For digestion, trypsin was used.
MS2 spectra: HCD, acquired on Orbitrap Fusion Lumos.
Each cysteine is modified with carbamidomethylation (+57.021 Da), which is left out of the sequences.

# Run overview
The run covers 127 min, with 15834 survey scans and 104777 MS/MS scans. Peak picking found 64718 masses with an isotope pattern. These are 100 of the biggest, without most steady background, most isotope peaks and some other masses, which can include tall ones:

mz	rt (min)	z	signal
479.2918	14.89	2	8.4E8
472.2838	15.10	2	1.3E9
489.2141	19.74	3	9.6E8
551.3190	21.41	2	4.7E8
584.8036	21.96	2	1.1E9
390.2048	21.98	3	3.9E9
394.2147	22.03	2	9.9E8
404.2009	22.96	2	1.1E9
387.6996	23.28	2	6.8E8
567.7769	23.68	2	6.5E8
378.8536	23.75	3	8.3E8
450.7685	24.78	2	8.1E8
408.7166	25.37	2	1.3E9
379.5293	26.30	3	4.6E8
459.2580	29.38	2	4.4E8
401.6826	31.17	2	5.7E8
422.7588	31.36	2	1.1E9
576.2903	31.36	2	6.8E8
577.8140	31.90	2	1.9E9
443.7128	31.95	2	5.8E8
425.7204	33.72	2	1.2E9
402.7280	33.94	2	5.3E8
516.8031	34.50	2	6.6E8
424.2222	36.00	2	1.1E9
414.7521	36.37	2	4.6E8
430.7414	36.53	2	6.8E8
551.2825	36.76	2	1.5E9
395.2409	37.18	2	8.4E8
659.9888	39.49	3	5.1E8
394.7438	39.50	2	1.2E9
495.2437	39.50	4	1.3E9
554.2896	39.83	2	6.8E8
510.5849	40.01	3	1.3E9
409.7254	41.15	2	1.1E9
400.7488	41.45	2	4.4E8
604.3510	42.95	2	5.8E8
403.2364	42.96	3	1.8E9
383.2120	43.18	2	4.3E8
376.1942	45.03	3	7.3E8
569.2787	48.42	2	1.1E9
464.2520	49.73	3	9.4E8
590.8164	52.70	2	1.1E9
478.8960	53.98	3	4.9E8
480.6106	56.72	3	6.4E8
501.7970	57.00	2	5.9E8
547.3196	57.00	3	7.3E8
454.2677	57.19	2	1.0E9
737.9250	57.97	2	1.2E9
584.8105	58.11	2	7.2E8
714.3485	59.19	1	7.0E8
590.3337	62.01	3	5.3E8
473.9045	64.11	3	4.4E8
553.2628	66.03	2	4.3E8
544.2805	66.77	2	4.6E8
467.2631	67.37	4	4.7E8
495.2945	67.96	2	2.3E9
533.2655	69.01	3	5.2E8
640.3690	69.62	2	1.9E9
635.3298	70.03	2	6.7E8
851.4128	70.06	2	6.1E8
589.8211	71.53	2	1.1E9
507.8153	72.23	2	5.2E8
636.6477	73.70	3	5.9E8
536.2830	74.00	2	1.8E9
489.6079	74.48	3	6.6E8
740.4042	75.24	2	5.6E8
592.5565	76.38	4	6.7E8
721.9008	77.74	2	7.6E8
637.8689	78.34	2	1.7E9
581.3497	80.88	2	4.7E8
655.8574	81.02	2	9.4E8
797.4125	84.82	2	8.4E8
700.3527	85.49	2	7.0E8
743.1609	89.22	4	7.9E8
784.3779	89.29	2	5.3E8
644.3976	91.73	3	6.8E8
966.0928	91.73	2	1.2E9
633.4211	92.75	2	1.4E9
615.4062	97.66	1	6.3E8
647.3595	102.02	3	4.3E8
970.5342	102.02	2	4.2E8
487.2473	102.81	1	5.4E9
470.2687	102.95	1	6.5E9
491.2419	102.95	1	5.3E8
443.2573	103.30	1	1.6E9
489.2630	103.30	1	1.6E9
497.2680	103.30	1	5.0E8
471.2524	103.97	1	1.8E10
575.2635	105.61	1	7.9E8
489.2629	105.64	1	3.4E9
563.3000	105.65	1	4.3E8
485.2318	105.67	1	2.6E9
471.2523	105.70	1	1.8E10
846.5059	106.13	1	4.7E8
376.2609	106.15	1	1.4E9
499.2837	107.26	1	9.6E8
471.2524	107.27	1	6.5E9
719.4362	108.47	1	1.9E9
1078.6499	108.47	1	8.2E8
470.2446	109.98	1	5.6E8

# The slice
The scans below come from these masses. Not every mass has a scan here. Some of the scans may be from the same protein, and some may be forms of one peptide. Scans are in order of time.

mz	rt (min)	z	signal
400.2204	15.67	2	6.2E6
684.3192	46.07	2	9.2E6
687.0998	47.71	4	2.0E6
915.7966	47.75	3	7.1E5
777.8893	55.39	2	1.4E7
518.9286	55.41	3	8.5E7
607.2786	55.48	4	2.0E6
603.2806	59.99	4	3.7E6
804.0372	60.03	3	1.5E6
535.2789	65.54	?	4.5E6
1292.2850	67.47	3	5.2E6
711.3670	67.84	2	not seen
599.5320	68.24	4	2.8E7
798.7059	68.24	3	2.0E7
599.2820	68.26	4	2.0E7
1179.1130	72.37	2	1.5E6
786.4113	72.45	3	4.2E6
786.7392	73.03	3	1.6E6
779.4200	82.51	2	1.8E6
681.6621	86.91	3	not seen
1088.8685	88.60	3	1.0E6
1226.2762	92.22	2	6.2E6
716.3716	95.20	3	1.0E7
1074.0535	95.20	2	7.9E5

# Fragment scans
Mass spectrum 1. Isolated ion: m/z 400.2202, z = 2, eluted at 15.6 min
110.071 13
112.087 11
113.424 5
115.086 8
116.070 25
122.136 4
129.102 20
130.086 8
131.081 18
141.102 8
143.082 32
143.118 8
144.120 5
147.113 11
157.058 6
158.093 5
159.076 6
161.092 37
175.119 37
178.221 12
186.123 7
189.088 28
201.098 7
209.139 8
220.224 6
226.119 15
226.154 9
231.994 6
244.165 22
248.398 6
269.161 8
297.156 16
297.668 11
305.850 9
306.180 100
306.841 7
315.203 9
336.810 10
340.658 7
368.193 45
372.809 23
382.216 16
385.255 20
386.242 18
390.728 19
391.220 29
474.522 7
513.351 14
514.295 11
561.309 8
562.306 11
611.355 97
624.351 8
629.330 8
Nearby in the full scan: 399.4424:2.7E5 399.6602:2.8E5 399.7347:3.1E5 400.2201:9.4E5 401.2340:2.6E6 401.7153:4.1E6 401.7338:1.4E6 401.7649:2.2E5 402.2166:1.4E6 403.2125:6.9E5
Hits:
* STPQAAPK - 0.99
Peak identities:
- 147.113: y1
- 244.165: y2
- 315.203: y3
- 386.242: y4
- 514.295: y5
- 611.355: y6
- 306.180: y6^2+
- 189.088: b2
- 129.102: y1-H2O
- 130.086: y1-NH3
- 226.154: y2-H2O
- 297.668: y6-NH3^2+
- 161.092: a2
- 391.220: parent-H2O^2+
- 115.086: internal-AA-CO
- 143.082: internal-AA
- 226.119: internal-PQ
- 297.156: internal-PQA
- 368.193: internal-PQAA

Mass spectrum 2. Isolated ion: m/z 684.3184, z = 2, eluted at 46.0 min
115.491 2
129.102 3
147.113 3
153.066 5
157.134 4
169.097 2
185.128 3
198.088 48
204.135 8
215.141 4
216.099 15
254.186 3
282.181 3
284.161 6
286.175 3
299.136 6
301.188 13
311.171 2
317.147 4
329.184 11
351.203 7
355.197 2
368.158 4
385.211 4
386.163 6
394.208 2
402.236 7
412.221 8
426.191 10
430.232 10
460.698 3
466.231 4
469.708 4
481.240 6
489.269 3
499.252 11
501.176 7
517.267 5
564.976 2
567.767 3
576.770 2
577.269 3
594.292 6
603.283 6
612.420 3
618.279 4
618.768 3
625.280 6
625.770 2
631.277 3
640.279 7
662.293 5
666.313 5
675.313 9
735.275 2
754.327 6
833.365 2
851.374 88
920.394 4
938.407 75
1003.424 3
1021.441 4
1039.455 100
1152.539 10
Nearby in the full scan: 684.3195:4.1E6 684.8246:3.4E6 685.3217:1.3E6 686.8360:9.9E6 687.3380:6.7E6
Hits:
* GSALTSPCQDFGK - 0.99
Peak identities:
- 147.113: y1
- 204.135: y2
- 351.203: y3
- 466.231: y4
- 594.292: y5
- 754.327: y6
- 851.374: y7
- 426.191: y7^2+
- 938.407: y8
- 469.708: y8^2+
- 1039.455: y9
- 1152.539: y10
- 576.770: y10^2+
- 216.099: b3
- 329.184: b4
- 430.232: b5
- 517.267: b6
- 129.102: y1-H2O
- 577.269: y5-NH3
- 833.365: y7-H2O
- 920.394: y8-H2O
- 460.698: y8-H2O^2+
- 1021.441: y9-H2O
- 567.767: y10-H2O^2+
- 603.283: y11-H2O^2+
- 198.088: b3-H2O
- 311.171: b4-H2O
- 412.221: b5-H2O
- 499.252: b6-H2O
- 301.188: a4
- 402.236: a5
- 489.269: a6
- 675.313: parent-H2O^2+
- 157.134: internal-AL-CO
- 185.128: internal-AL
- 215.141: internal-LT
- 286.175: internal-ALT
- 501.176: internal-PCQD

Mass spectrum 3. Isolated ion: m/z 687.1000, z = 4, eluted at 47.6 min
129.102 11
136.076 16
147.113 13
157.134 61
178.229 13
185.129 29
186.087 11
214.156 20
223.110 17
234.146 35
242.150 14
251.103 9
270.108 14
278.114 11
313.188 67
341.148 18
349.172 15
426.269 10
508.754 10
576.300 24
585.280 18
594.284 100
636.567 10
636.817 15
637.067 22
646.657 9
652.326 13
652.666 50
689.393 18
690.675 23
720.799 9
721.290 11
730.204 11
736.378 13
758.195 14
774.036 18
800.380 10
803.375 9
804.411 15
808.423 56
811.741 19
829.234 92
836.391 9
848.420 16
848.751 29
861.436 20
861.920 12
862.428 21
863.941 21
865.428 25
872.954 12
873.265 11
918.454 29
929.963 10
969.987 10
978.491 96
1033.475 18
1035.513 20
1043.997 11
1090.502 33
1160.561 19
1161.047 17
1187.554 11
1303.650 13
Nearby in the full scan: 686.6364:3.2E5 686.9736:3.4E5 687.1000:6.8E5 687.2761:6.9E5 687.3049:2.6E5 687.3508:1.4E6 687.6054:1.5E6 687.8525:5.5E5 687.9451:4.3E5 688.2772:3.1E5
Hits:
* AIQISYNPDQPSKPNNIESATKN(deam)SK - 0.98
Peak identities:
- 147.113: y1
- 234.146: y2
- 349.172: y3
- 736.378: y7
- 865.428: y8
- 1303.650: y12
- 652.326: y12^2+
- 808.423: y15^2+
- 929.963: y17^2+
- 652.666: y18^3+
- 1035.513: y19^2+
- 690.675: y19^3+
- 1160.561: y21^2+
- 774.036: y21^3+
- 811.741: y22^3+
- 185.129: b2
- 313.188: b3
- 426.269: b4
- 129.102: y1-H2O
- 863.941: y16-NH3^2+
- 969.987: y18-NH3^2+
- 157.134: a2
- 214.156: internal-IQ-CO
- 223.110: internal-SY-CO
- 242.150: internal-IQ
- 251.103: internal-SY
- 278.114: internal-YN
- 341.148: internal-PDQ
- 136.076: immonium Y

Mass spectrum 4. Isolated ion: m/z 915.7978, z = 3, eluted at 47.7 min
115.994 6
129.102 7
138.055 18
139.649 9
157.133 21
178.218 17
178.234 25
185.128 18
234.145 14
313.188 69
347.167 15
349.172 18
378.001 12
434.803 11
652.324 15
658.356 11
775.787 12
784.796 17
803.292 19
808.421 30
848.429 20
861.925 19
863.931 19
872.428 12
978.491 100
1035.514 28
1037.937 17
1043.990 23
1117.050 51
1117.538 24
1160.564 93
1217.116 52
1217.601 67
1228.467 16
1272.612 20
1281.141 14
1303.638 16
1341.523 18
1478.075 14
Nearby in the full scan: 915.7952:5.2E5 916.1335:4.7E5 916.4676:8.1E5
The same neutral mass as scan 3, at another charge and at about the same time. Shared peaks include scan 3's b3, y2, y3, y12, y12^2+, y15^2+, y19^2+ and y21^2+.
Hits:
* AIQISYNPDQPSKPNNIESATKN(deam)SK - 0.85
Peak identities:
- 234.145: y2
- 349.172: y3
- 978.491: y9
- 1303.638: y12
- 652.324: y12^2+
- 808.421: y15^2+
- 1035.514: y19^2+
- 1117.050: y20^2+
- 1160.564: y21^2+
- 1217.116: y22^2+
- 1281.141: y23^2+
- 185.128: b2
- 313.188: b3
- 129.102: y1-H2O
- 863.931: y16-NH3^2+
- 1272.612: y23-NH3^2+
- 658.356: b6-H2O
- 157.133: a2

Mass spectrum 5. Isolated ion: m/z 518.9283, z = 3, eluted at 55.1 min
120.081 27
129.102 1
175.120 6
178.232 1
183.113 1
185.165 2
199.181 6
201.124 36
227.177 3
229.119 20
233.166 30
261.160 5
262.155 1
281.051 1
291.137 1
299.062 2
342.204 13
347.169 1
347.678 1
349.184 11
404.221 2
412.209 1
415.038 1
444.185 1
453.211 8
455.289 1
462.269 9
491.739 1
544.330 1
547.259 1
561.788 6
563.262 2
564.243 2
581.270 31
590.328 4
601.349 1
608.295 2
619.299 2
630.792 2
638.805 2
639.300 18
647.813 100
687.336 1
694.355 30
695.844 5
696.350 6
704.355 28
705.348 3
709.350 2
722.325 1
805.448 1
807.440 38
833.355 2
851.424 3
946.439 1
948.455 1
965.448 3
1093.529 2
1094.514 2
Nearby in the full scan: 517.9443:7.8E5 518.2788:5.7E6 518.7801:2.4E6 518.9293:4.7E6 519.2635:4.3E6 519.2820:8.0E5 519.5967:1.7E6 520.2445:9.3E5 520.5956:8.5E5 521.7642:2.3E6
Hits:
* FLGDRDFNQLSSR - 0.99
Peak identities:
- 175.120: y1
- 262.155: y2
- 349.184: y3
- 462.269: y4
- 590.328: y5
- 561.788: y9^2+
- 619.299: y10^2+
- 647.813: y11^2+
- 261.160: b2
- 965.448: b8
- 547.259: b9^2+
- 948.455: y8-H2O
- 639.300: y11-NH3^2+
- 695.844: y12-NH3^2+
- 638.805: b11-NH3^2+
- 233.166: a2
- 183.113: internal-LS-H2O
- 201.124: internal-LS
- 444.185: internal-GDRD
- 120.081: immonium F
- 696.350: y12-NH3^2+ M+1
Further peaks fit a co-eluting peptide: DILIQYDR (2+), giving b2 229.119, b3 342.204, y3 453.211, b4 455.289, y4 581.270, y5 694.355, y6 807.440

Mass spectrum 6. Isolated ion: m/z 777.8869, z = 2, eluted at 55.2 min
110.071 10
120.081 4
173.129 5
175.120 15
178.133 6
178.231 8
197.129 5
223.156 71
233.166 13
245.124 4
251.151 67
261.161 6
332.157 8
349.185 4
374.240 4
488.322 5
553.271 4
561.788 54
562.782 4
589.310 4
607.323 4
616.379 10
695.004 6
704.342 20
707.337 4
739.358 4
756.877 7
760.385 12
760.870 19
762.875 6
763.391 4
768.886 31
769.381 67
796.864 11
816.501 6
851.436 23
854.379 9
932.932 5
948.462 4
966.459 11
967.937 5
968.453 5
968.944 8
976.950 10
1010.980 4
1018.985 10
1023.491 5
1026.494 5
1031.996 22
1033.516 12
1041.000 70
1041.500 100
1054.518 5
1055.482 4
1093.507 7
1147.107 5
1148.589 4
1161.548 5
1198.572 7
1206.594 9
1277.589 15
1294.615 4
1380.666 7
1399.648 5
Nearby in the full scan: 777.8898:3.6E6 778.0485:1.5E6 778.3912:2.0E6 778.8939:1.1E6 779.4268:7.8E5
The same neutral mass as scan 5, at another charge and at about the same time. Shared peaks include scan 5's b2, y1, y3 and y9^2+.
Hits:
* FLGDRDFNQLSSR - 0.99
Peak identities:
- 175.120: y1
- 349.185: y3
- 851.436: y7
- 966.459: y8
- 561.788: y9^2+
- 1294.615: y11
- 261.161: b2
- 589.310: b5
- 704.342: b6
- 1093.507: b9
- 1206.594: b10
- 1380.666: b12
- 245.124: y2-NH3
- 332.157: y3-NH3
- 948.462: y8-H2O
- 553.271: y9-NH3^2+
- 1277.589: y11-NH3
- 233.166: a2
- 768.886: parent-H2O^2+
- 769.381: parent-NH3^2+
- 120.081: immonium F

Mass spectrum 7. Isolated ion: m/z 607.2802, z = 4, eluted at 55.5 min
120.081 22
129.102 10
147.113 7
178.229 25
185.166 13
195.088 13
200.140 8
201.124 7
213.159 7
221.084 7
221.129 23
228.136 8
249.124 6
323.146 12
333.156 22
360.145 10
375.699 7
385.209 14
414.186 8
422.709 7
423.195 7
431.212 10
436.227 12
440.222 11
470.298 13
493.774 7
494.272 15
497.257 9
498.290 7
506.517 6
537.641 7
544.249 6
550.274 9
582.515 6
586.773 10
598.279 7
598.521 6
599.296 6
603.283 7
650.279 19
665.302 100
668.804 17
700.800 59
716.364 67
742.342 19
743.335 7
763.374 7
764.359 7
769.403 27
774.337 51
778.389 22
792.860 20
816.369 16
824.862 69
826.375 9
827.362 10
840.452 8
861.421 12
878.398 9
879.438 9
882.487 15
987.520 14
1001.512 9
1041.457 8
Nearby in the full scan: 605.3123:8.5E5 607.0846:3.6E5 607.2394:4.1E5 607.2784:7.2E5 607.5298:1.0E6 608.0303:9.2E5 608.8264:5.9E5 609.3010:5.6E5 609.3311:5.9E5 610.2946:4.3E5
Hits:
* GHGAINDLTFTEEVDM(ox)KEM(ox)EK - 0.99
Peak identities:
- 147.113: y1
- 423.195: y3
- 827.362: y6
- 414.186: y6^2+
- 1041.457: y8
- 650.279: y10^2+
- 700.800: y11^2+
- 774.337: y12^2+
- 824.862: y13^2+
- 195.088: b2
- 323.146: b4
- 436.227: b5
- 550.274: b6
- 665.302: b7
- 333.156: b7^2+
- 778.389: b8
- 879.438: b9
- 440.222: b9^2+
- 129.102: y1-H2O
- 878.398: y7-CH4SO
- 668.804: y11-CH4SO^2+
- 792.860: y13-CH4SO^2+
- 861.421: b9-H2O
- 431.212: b9-H2O^2+
- 200.140: internal-IN-CO
- 221.129: internal-TF-CO
- 228.136: internal-IN
- 249.124: internal-TF
- 120.081: immonium F

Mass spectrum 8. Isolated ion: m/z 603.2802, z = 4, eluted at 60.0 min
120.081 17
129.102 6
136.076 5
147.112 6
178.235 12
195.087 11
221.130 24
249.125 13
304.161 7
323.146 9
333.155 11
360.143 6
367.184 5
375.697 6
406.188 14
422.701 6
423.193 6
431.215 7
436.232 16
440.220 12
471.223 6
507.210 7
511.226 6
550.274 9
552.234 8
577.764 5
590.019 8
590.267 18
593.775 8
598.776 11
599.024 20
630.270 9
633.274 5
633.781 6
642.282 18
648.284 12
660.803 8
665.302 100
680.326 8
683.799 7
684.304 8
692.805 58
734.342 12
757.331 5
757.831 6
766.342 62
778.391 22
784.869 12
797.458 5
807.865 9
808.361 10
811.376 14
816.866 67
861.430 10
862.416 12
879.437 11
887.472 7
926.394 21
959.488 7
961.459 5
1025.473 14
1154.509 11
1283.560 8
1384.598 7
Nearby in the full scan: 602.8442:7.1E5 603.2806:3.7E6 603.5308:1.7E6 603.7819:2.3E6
Against scan 7, the neutral mass is about 16.00 Da lighter. Shared peaks include that scan's b6, b7, b7^2+, b8, b9, b9^2+, y1 and y3. Shifted by that mass, divided by the ion's charge: that scan's y6 to 811.376, y6^2+ to 406.188, y8 to 1025.473, y10^2+ to 642.282, y11^2+ to 692.805.
Hits:
* GHGAINDLTFTEEVDMKEM(ox)EK - 0.99
Peak identities:
- 147.112: y1
- 423.193: y3
- 552.234: y4
- 680.326: y5
- 811.376: y6
- 406.188: y6^2+
- 926.394: y7
- 1025.473: y8
- 1154.509: y9
- 577.764: y9^2+
- 1283.560: y10
- 642.282: y10^2+
- 1384.598: y11
- 692.805: y11^2+
- 766.342: y12^2+
- 511.226: y12^3+
- 816.866: y13^2+
- 195.087: b2
- 323.146: b4
- 436.232: b5
- 550.274: b6
- 665.302: b7
- 333.155: b7^2+
- 778.391: b8
- 879.437: b9
- 440.220: b9^2+
- 129.102: y1-H2O
- 633.274: y10-H2O^2+
- 660.803: y11-CH4SO^2+
- 683.799: y11-H2O^2+
- 757.331: y12-H2O^2+
- 757.831: y12-NH3^2+
- 784.869: y13-CH4SO^2+
- 807.865: y13-H2O^2+
- 808.361: y13-NH3^2+
- 648.284: b7-NH3
- 861.430: b9-H2O
- 862.416: b9-NH3
- 431.215: b9-H2O^2+
- 684.304: b13-H2O^2+
- 734.342: b14-NH3^2+
- 598.776: parent-H2O^4+
- 599.024: parent-NH3^4+
- 221.130: internal-TF-CO
- 249.125: internal-TF
- 360.143: internal-TEE
- 507.210: internal-FTEE
- 120.081: immonium F
- 633.781: y10-H2O^2+ M+1

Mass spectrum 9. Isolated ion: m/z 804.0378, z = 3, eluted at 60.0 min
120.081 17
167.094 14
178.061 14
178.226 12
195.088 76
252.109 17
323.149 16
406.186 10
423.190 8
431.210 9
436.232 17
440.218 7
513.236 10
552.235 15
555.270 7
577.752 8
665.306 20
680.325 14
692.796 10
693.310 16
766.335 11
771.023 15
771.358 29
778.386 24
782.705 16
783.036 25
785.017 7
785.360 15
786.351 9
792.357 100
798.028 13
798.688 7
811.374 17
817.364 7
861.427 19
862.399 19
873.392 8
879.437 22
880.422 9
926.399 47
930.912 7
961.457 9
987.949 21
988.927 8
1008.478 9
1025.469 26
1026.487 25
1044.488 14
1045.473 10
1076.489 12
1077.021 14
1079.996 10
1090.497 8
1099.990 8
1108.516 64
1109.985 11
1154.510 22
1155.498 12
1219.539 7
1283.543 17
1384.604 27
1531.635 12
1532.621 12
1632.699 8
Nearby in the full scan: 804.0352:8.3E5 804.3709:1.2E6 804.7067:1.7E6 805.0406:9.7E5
The same neutral mass as scan 8, at another charge and at about the same time. The peaks in common include that scan's y7, y8, y9, y9^2+, y10, y11, y11^2+ and y12^2+.
Hits:
* GHGAINDLTFTEEVDMKEM(ox)EK - 0.99
Peak identities:
- 423.190: y3
- 552.235: y4
- 680.325: y5
- 811.374: y6
- 406.186: y6^2+
- 926.399: y7
- 1025.469: y8
- 513.236: y8^2+
- 1154.510: y9
- 577.752: y9^2+
- 1283.543: y10
- 1384.604: y11
- 692.796: y11^2+
- 1531.635: y12
- 766.335: y12^2+
- 1632.699: y13
- 873.392: y14^2+
- 930.912: y15^2+
- 987.949: y16^2+
- 1044.488: y17^2+
- 1079.996: y18^2+
- 1108.516: y19^2+
- 195.088: b2
- 252.109: b3
- 323.149: b4
- 436.232: b5
- 665.306: b7
- 778.386: b8
- 879.437: b9
- 440.218: b9^2+
- 1026.487: b10
- 693.310: b13^2+
- 1099.990: y19-NH3^2+
- 861.427: b9-H2O
- 862.399: b9-NH3
- 431.210: b9-H2O^2+
- 1008.478: b10-H2O
- 555.270: b11-H2O^2+
- 167.094: a2
- 782.705: parent-CH4SO^3+
- 798.028: parent-H2O^3+
- 120.081: immonium F
- 783.036: parent-CH4SO^3+ M+1

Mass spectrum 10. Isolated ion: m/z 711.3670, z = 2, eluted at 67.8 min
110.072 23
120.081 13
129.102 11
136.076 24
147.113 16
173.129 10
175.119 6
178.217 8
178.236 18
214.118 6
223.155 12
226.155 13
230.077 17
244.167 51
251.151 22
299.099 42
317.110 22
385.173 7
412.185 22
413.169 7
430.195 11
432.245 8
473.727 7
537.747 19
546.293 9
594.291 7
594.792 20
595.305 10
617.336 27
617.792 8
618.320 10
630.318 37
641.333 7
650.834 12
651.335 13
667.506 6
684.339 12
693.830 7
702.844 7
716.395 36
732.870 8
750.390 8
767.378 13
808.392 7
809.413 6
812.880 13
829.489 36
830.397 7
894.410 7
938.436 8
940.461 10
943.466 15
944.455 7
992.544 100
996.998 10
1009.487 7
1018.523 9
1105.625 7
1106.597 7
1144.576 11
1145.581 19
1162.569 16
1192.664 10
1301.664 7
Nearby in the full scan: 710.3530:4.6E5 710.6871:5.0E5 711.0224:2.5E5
Hits:
* DNSIYIVANIGDK - 0.99
Peak identities:
- 147.113: y1
- 432.245: y4
- 546.293: y5
- 617.336: y6
- 716.395: y7
- 829.489: y8
- 992.544: y9
- 1105.625: y10
- 1192.664: y11
- 230.077: b2
- 317.110: b3
- 430.195: b4
- 129.102: y1-H2O
- 299.099: b3-H2O
- 412.185: b4-H2O
- 413.169: b4-NH3
- 702.844: parent-NH3^2+
- 136.076: immonium Y

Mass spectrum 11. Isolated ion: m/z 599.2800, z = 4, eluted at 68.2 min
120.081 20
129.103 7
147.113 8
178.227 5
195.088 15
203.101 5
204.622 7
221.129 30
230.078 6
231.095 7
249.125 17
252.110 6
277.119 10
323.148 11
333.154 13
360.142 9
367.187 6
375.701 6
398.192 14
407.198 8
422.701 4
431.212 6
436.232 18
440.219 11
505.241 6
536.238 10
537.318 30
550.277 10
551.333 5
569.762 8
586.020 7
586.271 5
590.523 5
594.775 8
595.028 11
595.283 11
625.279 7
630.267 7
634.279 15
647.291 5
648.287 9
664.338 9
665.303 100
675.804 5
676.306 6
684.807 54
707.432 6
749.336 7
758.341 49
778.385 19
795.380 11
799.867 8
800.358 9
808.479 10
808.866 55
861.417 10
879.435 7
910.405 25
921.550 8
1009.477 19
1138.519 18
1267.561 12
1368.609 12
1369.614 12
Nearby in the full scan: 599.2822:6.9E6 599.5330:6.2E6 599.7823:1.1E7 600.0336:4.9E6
Compared with scan 9, this peptide measures about 16.00 Da lighter. Recurring here: that scan's b2, b3, b4, b5, b7, b8, b9 and b9^2+. Shifted by that mass, divided by the ion's charge: that scan's y3 to 407.198, y4 to 536.238, y5 to 664.338, y6 to 795.380, y6^2+ to 398.192.
Hits:
* GHGAINDLTFTEEVDMKEMEK - 0.99
Peak identities:
- 147.113: y1
- 407.198: y3
- 536.238: y4
- 664.338: y5
- 795.380: y6
- 398.192: y6^2+
- 910.405: y7
- 1009.477: y8
- 505.241: y8^2+
- 1138.519: y9
- 569.762: y9^2+
- 1267.561: y10
- 634.279: y10^2+
- 1368.609: y11
- 684.807: y11^2+
- 758.341: y12^2+
- 808.866: y13^2+
- 195.088: b2
- 252.110: b3
- 323.148: b4
- 436.232: b5
- 550.277: b6
- 665.303: b7
- 333.154: b7^2+
- 778.385: b8
- 879.435: b9
- 440.219: b9^2+
- 129.103: y1-H2O
- 625.279: y10-H2O^2+
- 675.804: y11-H2O^2+
- 749.336: y12-H2O^2+
- 799.867: y13-H2O^2+
- 647.291: b7-H2O
- 861.417: b9-H2O
- 431.212: b9-H2O^2+
- 594.775: parent-H2O^4+
- 595.028: parent-NH3^4+
- 221.129: internal-TF-CO
- 230.078: internal-ND
- 249.125: internal-TF
- 360.142: internal-TEE
- 120.081: immonium F
- 595.283: parent-NH3^4+ M+1
- 676.306: y11-H2O^2+ M+1
- 1369.614: y11 M+1

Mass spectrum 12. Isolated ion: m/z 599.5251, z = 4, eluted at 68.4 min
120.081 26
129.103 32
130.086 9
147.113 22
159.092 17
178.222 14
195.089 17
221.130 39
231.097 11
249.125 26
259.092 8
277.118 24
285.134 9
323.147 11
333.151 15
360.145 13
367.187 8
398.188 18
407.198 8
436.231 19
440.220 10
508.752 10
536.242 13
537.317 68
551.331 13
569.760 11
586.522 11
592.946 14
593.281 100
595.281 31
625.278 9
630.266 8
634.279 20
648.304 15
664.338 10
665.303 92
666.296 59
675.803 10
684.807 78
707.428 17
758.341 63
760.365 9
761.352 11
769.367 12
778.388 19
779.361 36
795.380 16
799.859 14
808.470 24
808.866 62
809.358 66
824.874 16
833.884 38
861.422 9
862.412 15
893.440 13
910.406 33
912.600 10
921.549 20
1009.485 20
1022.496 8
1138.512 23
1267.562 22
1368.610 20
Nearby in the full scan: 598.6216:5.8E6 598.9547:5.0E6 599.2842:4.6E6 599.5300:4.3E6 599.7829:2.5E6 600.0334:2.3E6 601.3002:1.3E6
Hits:
* GHGAINDLTFTEEVDMKEMEK with an M+1 precursor - 0.75
* GHGAIN(deam)DLTFTEEVDMKEMEK - 0.05
Peak identities under the best match:
- 147.113: y1
- 407.198: y3
- 536.242: y4
- 664.338: y5
- 795.380: y6
- 398.188: y6^2+
- 910.406: y7
- 1009.485: y8
- 1138.512: y9
- 569.760: y9^2+
- 1267.562: y10
- 634.279: y10^2+
- 1368.610: y11
- 684.807: y11^2+
- 758.341: y12^2+
- 808.866: y13^2+
- 195.089: b2
- 323.147: b4
- 436.231: b5
- 665.303: b7
- 333.151: b7^2+
- 778.388: b8
- 440.220: b9^2+
- 129.103: y1-H2O
- 130.086: y1-NH3
- 625.278: y10-H2O^2+
- 675.803: y11-H2O^2+
- 799.859: y13-H2O^2+
- 761.352: b8-NH3
- 861.422: b9-H2O
- 862.412: b9-NH3
- 221.130: internal-TF-CO
- 231.097: internal-TE
- 249.125: internal-TF
- 259.092: internal-EE
- 120.081: immonium F

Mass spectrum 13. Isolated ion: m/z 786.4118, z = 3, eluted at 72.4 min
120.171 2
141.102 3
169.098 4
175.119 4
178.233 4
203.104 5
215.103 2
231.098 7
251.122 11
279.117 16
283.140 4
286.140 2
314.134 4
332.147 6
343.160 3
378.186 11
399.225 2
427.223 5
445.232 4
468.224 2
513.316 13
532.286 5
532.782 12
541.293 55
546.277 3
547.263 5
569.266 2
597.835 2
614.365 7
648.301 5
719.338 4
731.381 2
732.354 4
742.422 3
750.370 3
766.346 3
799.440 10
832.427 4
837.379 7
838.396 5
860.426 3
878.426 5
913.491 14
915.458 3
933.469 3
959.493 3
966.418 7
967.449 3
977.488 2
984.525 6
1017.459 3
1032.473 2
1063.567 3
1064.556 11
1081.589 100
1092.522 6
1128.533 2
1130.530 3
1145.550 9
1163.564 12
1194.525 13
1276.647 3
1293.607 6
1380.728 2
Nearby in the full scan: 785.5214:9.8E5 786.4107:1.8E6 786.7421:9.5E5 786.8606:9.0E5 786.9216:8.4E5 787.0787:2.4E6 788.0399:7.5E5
Hits:
* TETITGFQVDAIPANGQTPIQR - 0.99
Peak identities:
- 175.119: y1
- 513.316: y4
- 614.365: y5
- 742.422: y6
- 799.440: y7
- 913.491: y8
- 984.525: y9
- 1081.589: y10
- 541.293: y10^2+
- 597.835: y11^2+
- 1380.728: y13
- 231.098: b2
- 332.147: b3
- 445.232: b4
- 546.277: b5
- 750.370: b7
- 878.426: b8
- 977.488: b9
- 1092.522: b10
- 1163.564: b11
- 1276.647: b12
- 1063.567: y10-H2O
- 1064.556: y10-NH3
- 532.286: y10-H2O^2+
- 532.782: y10-NH3^2+
- 314.134: b3-H2O
- 427.223: b4-H2O
- 732.354: b7-H2O
- 860.426: b8-H2O
- 959.493: b9-H2O
- 1145.550: b11-H2O
- 203.104: a2
- 141.102: internal-PA-CO
- 169.098: internal-PA
- 215.103: internal-VD
- 283.140: internal-PAN
- 286.140: internal-VDA
- 343.160: internal-QVD
- 399.225: internal-VDAI
- 468.224: internal-PANGQ
- 569.266: internal-PANGQT

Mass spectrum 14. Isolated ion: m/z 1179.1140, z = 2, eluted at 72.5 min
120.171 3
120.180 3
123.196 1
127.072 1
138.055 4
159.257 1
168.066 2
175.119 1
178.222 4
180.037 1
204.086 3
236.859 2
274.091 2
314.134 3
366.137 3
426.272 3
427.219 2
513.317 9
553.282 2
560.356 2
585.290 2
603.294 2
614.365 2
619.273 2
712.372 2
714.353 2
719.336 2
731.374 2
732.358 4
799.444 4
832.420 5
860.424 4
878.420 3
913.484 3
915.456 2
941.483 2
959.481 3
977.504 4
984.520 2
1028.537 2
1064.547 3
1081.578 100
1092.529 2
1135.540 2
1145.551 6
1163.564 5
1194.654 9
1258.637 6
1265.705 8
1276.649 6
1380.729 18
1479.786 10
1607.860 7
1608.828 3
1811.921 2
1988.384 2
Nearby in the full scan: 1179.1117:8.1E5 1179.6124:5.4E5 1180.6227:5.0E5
Same neutral mass as scan 13, in a different charge state and at about the same time. Recurring here: that scan's y1, y4, y5, y7, y8, y9, y10 and y13.
Hits:
* TETITGFQVDAIPANGQTPIQR - 0.99
Peak identities:
- 175.119: y1
- 513.317: y4
- 614.365: y5
- 799.444: y7
- 913.484: y8
- 984.520: y9
- 1081.578: y10
- 1194.654: y11
- 1265.705: y12
- 1380.729: y13
- 1479.786: y14
- 1607.860: y15
- 1811.921: y17
- 603.294: b6
- 878.420: b8
- 977.504: b9
- 1092.529: b10
- 1163.564: b11
- 1276.649: b12
- 1064.547: y10-NH3
- 314.134: b3-H2O
- 427.219: b4-H2O
- 585.290: b6-H2O
- 732.358: b7-H2O
- 860.424: b8-H2O
- 959.481: b9-H2O
- 1145.551: b11-H2O
- 1258.637: b12-H2O

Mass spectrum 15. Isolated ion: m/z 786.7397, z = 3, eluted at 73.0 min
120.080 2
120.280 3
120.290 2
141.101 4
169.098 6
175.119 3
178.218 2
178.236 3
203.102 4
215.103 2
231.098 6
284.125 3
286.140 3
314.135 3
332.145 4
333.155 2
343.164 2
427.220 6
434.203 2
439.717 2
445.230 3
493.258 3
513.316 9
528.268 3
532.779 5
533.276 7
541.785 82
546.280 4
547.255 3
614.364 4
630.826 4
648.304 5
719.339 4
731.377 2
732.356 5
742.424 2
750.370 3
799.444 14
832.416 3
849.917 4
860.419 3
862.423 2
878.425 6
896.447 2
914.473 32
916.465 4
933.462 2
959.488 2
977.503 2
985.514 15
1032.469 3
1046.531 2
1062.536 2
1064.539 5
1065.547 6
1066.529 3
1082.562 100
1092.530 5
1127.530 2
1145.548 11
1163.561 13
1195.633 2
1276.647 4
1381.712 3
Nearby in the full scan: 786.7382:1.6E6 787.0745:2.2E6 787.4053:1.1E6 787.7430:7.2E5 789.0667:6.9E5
Compared with scan 13, the neutral mass is about 0.98 Da heavier. The peaks in common include that scan's b10, b11, b12, y1, y4, y5, y6 and y7. Moved by the same mass, divided by the ion's charge: that scan's y8 to 914.473, y9 to 985.514, y10 to 1082.562, y10^2+ to 541.785, y13 to 1381.712.
Hits:
* TETITGFQVDAIPAN(deam)GQTPIQR - 0.99
Peak identities:
- 175.119: y1
- 513.316: y4
- 614.364: y5
- 742.424: y6
- 799.444: y7
- 914.473: y8
- 985.514: y9
- 493.258: y9^2+
- 1082.562: y10
- 541.785: y10^2+
- 1381.712: y13
- 231.098: b2
- 332.145: b3
- 445.230: b4
- 546.280: b5
- 750.370: b7
- 878.425: b8
- 977.503: b9
- 1092.530: b10
- 1163.561: b11
- 1276.647: b12
- 1065.547: y10-NH3
- 532.779: y10-H2O^2+
- 533.276: y10-NH3^2+
- 314.135: b3-H2O
- 427.220: b4-H2O
- 528.268: b5-H2O
- 732.356: b7-H2O
- 860.419: b8-H2O
- 959.488: b9-H2O
- 1145.548: b11-H2O
- 203.102: a2
- 141.101: internal-PA-CO
- 169.098: internal-PA
- 215.103: internal-VD
- 284.125: internal-PAN(deam)
- 286.140: internal-VDA
- 333.155: internal-GFQ
- 343.164: internal-QVD
- 434.203: internal-TGFQ
- 120.080: immonium F

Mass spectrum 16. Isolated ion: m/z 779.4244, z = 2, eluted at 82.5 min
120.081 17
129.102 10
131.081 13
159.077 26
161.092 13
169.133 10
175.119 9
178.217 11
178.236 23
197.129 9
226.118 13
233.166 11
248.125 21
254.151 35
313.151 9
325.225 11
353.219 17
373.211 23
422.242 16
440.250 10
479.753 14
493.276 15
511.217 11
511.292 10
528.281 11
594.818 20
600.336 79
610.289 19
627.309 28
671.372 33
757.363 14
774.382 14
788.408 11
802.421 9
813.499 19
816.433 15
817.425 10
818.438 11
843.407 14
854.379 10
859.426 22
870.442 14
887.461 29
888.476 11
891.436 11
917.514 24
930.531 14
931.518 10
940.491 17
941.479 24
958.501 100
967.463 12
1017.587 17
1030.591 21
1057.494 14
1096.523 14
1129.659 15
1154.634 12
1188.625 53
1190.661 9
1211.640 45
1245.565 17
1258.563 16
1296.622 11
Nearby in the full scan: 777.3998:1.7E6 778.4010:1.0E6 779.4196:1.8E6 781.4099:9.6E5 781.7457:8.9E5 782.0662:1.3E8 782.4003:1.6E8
Hits:
* VGAADNVFLAPVGVSAA - 0.90
Peak identities:
- 161.092: y2
- 248.125: y3
- 600.336: y7
- 671.372: y8
- 931.518: y10
- 1030.591: y11
- 627.309: b7
- 774.382: b8
- 887.461: b9
- 958.501: b10
- 1211.640: b13
- 511.217: b6-NH3
- 610.289: b7-NH3
- 870.442: b9-NH3
- 940.491: b10-H2O
- 941.479: b10-NH3
- 129.102: a2
- 131.081: internal-SA-CO
- 159.077: internal-SA
- 169.133: internal-PV-CO
- 197.129: internal-PV
- 254.151: internal-PVG
- 353.219: internal-PVGV
- 440.250: internal-PVGVS
- 120.081: immonium F

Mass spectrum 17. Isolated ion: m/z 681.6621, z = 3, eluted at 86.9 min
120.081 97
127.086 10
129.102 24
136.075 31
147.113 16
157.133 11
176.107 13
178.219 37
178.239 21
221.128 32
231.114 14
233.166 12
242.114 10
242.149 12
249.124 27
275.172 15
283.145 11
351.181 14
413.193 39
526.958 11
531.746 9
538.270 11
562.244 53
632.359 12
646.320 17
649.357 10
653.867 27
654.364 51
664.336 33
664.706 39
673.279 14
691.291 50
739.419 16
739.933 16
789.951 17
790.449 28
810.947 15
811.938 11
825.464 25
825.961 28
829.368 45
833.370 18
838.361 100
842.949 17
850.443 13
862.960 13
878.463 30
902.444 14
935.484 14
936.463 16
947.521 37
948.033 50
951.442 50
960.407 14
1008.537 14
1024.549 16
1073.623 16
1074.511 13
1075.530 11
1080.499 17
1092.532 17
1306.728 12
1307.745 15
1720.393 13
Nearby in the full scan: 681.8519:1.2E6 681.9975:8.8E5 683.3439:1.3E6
Hits:
* GTTGTQASFLQLFEGDDQK - 0.90
Peak identities:
- 147.113: y1
- 275.172: y2
- 562.244: y5
- 691.291: y6
- 838.361: y7
- 951.442: y8
- 1092.532: b11
- 129.102: y1-H2O
- 673.279: y6-H2O
- 531.746: y9-NH3^2+
- 242.114: b3-H2O
- 833.370: b9-H2O
- 1074.511: b11-H2O
- 120.081: immonium F

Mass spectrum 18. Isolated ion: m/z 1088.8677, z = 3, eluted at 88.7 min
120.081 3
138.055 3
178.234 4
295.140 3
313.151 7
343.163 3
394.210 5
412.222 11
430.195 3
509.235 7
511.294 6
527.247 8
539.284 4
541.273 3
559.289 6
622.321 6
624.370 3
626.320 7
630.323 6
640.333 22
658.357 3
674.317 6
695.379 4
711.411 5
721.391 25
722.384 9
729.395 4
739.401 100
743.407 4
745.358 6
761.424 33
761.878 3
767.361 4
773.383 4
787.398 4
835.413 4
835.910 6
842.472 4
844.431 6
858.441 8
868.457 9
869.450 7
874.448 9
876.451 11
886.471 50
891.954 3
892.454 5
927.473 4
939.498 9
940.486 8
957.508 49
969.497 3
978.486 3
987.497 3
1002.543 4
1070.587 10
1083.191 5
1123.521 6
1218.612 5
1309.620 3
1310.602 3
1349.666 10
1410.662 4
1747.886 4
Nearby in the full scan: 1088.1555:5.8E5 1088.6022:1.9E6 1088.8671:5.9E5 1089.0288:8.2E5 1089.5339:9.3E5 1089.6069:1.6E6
Hits:
* TGFPLSGAHFTPTHAFLATWEQVGAYEEAK with an M+1 precursor - 0.60
Peak identities:
- 767.361: y7
- 1123.521: y10
- 1309.620: y11
- 1410.662: y12
- 761.878: b15^2+
- 835.413: b16^2+
- 891.954: b17^2+
- 927.473: b18^2+
- 120.081: immonium F
- 835.910: b16^2+ M+1
- 892.454: b17^2+ M+1

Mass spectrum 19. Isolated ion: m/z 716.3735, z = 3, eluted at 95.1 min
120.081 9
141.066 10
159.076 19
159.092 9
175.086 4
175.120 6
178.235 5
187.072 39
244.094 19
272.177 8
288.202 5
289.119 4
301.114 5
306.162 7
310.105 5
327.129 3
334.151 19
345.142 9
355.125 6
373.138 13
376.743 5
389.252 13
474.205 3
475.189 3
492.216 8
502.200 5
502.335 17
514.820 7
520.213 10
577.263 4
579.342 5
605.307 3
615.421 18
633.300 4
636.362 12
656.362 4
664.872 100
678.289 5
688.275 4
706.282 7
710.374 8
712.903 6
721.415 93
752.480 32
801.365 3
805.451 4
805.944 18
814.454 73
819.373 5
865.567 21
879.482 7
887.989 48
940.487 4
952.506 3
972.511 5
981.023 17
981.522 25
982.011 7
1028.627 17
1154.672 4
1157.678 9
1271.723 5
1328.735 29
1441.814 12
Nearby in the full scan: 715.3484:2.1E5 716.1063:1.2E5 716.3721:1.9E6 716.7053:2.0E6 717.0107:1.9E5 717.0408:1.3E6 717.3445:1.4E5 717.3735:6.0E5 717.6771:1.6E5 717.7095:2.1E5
Hits:
* GEGEFWLGNEYLHLLTLR - 0.99
Peak identities:
- 175.120: y1
- 288.202: y2
- 389.252: y3
- 502.335: y4
- 615.421: y5
- 752.480: y6
- 376.743: y6^2+
- 865.567: y7
- 1028.627: y8
- 514.820: y8^2+
- 1157.678: y9
- 579.342: y9^2+
- 1271.723: y10
- 636.362: y10^2+
- 1328.735: y11
- 664.872: y11^2+
- 1441.814: y12
- 721.415: y12^2+
- 814.454: y13^2+
- 887.989: y14^2+
- 952.506: y15^2+
- 981.023: y16^2+
- 187.072: b2
- 244.094: b3
- 373.138: b4
- 706.282: b6
- 819.373: b7
- 656.362: y11-NH3^2+
- 712.903: y12-NH3^2+
- 805.451: y13-H2O^2+
- 805.944: y13-NH3^2+
- 879.482: y14-NH3^2+
- 972.511: y16-NH3^2+
- 355.125: b4-H2O
- 502.200: b5-H2O
- 688.275: b6-H2O
- 801.365: b7-H2O
- 159.076: a2
- 345.142: a4
- 678.289: a6
- 710.374: parent-H2O^3+
- 301.114: internal-GNE
- 120.081: immonium F
- 159.092: immonium W
- 981.522: y16^2+ M+1

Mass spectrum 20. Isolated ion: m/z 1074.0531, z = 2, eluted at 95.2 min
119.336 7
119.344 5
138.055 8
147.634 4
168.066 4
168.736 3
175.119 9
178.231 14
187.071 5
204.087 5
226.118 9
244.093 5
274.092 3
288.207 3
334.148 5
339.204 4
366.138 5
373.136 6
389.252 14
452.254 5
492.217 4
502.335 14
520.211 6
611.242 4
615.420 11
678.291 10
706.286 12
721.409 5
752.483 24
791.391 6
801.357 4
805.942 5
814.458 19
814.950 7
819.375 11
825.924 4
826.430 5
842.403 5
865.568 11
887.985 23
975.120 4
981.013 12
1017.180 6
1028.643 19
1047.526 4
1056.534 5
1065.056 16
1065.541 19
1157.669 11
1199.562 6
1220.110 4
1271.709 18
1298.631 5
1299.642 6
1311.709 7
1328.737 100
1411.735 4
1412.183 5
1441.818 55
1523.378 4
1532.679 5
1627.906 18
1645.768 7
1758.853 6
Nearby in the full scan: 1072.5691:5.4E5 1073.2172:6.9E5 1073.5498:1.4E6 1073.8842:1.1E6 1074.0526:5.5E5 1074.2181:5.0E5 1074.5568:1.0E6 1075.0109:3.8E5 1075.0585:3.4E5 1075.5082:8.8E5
Same neutral mass as scan 19, in a different charge state and at about the same time. The peaks in common include that scan's y9, y10, y11, y12, y12^2+, y13^2+, y14^2+ and y16^2+.
Hits:
* GEGEFWLGNEYLHLLTLR - 0.99
Peak identities:
- 175.119: y1
- 288.207: y2
- 389.252: y3
- 502.335: y4
- 615.420: y5
- 752.483: y6
- 865.568: y7
- 1028.643: y8
- 1157.669: y9
- 1271.709: y10
- 1328.737: y11
- 1441.818: y12
- 721.409: y12^2+
- 1627.906: y13
- 814.458: y13^2+
- 887.985: y14^2+
- 981.013: y16^2+
- 187.071: b2
- 244.093: b3
- 373.136: b4
- 520.211: b5
- 706.286: b6
- 819.375: b7
- 1532.679: b13
- 1645.768: b14
- 1758.853: b15
- 1311.709: y11-NH3
- 805.942: y13-NH3^2+
- 801.357: b7-H2O
- 678.291: a6
- 1065.056: parent-H2O^2+
- 1065.541: parent-NH3^2+

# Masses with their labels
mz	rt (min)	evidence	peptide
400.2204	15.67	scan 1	STPQAAPK
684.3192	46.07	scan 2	GSALTSPCQDFGK
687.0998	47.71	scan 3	AIQISYNPDQPSKPNNIESATKN(deam)SK
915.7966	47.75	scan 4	AIQISYNPDQPSKPNNIESATKN(deam)SK
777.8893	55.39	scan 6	FLGDRDFNQLSSR
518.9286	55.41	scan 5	FLGDRDFNQLSSR
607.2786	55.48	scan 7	GHGAINDLTFTEEVDM(ox)KEM(ox)EK
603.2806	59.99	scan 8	GHGAINDLTFTEEVDMKEM(ox)EK
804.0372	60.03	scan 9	GHGAINDLTFTEEVDMKEM(ox)EK
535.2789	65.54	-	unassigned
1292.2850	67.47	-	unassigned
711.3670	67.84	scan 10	DNSIYIVANIGDK
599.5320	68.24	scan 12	GHGAINDLTFTEEVDMKEMEK with an M+1 precursor (uncertain)
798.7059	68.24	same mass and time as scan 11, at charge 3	GHGAINDLTFTEEVDMKEMEK
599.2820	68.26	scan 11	GHGAINDLTFTEEVDMKEMEK
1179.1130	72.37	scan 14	TETITGFQVDAIPANGQTPIQR
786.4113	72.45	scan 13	TETITGFQVDAIPANGQTPIQR
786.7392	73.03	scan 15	TETITGFQVDAIPAN(deam)GQTPIQR
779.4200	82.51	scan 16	VGAADNVFLAPVGVSAA
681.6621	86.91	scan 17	GTTGTQASFLQLFEGDDQK
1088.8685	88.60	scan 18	TGFPLSGAHFTPTHAFLATWEQVGAYEEAK with an M+1 precursor (uncertain)
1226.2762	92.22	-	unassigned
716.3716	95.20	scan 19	GEGEFWLGNEYLHLLTLR
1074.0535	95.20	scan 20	GEGEFWLGNEYLHLLTLR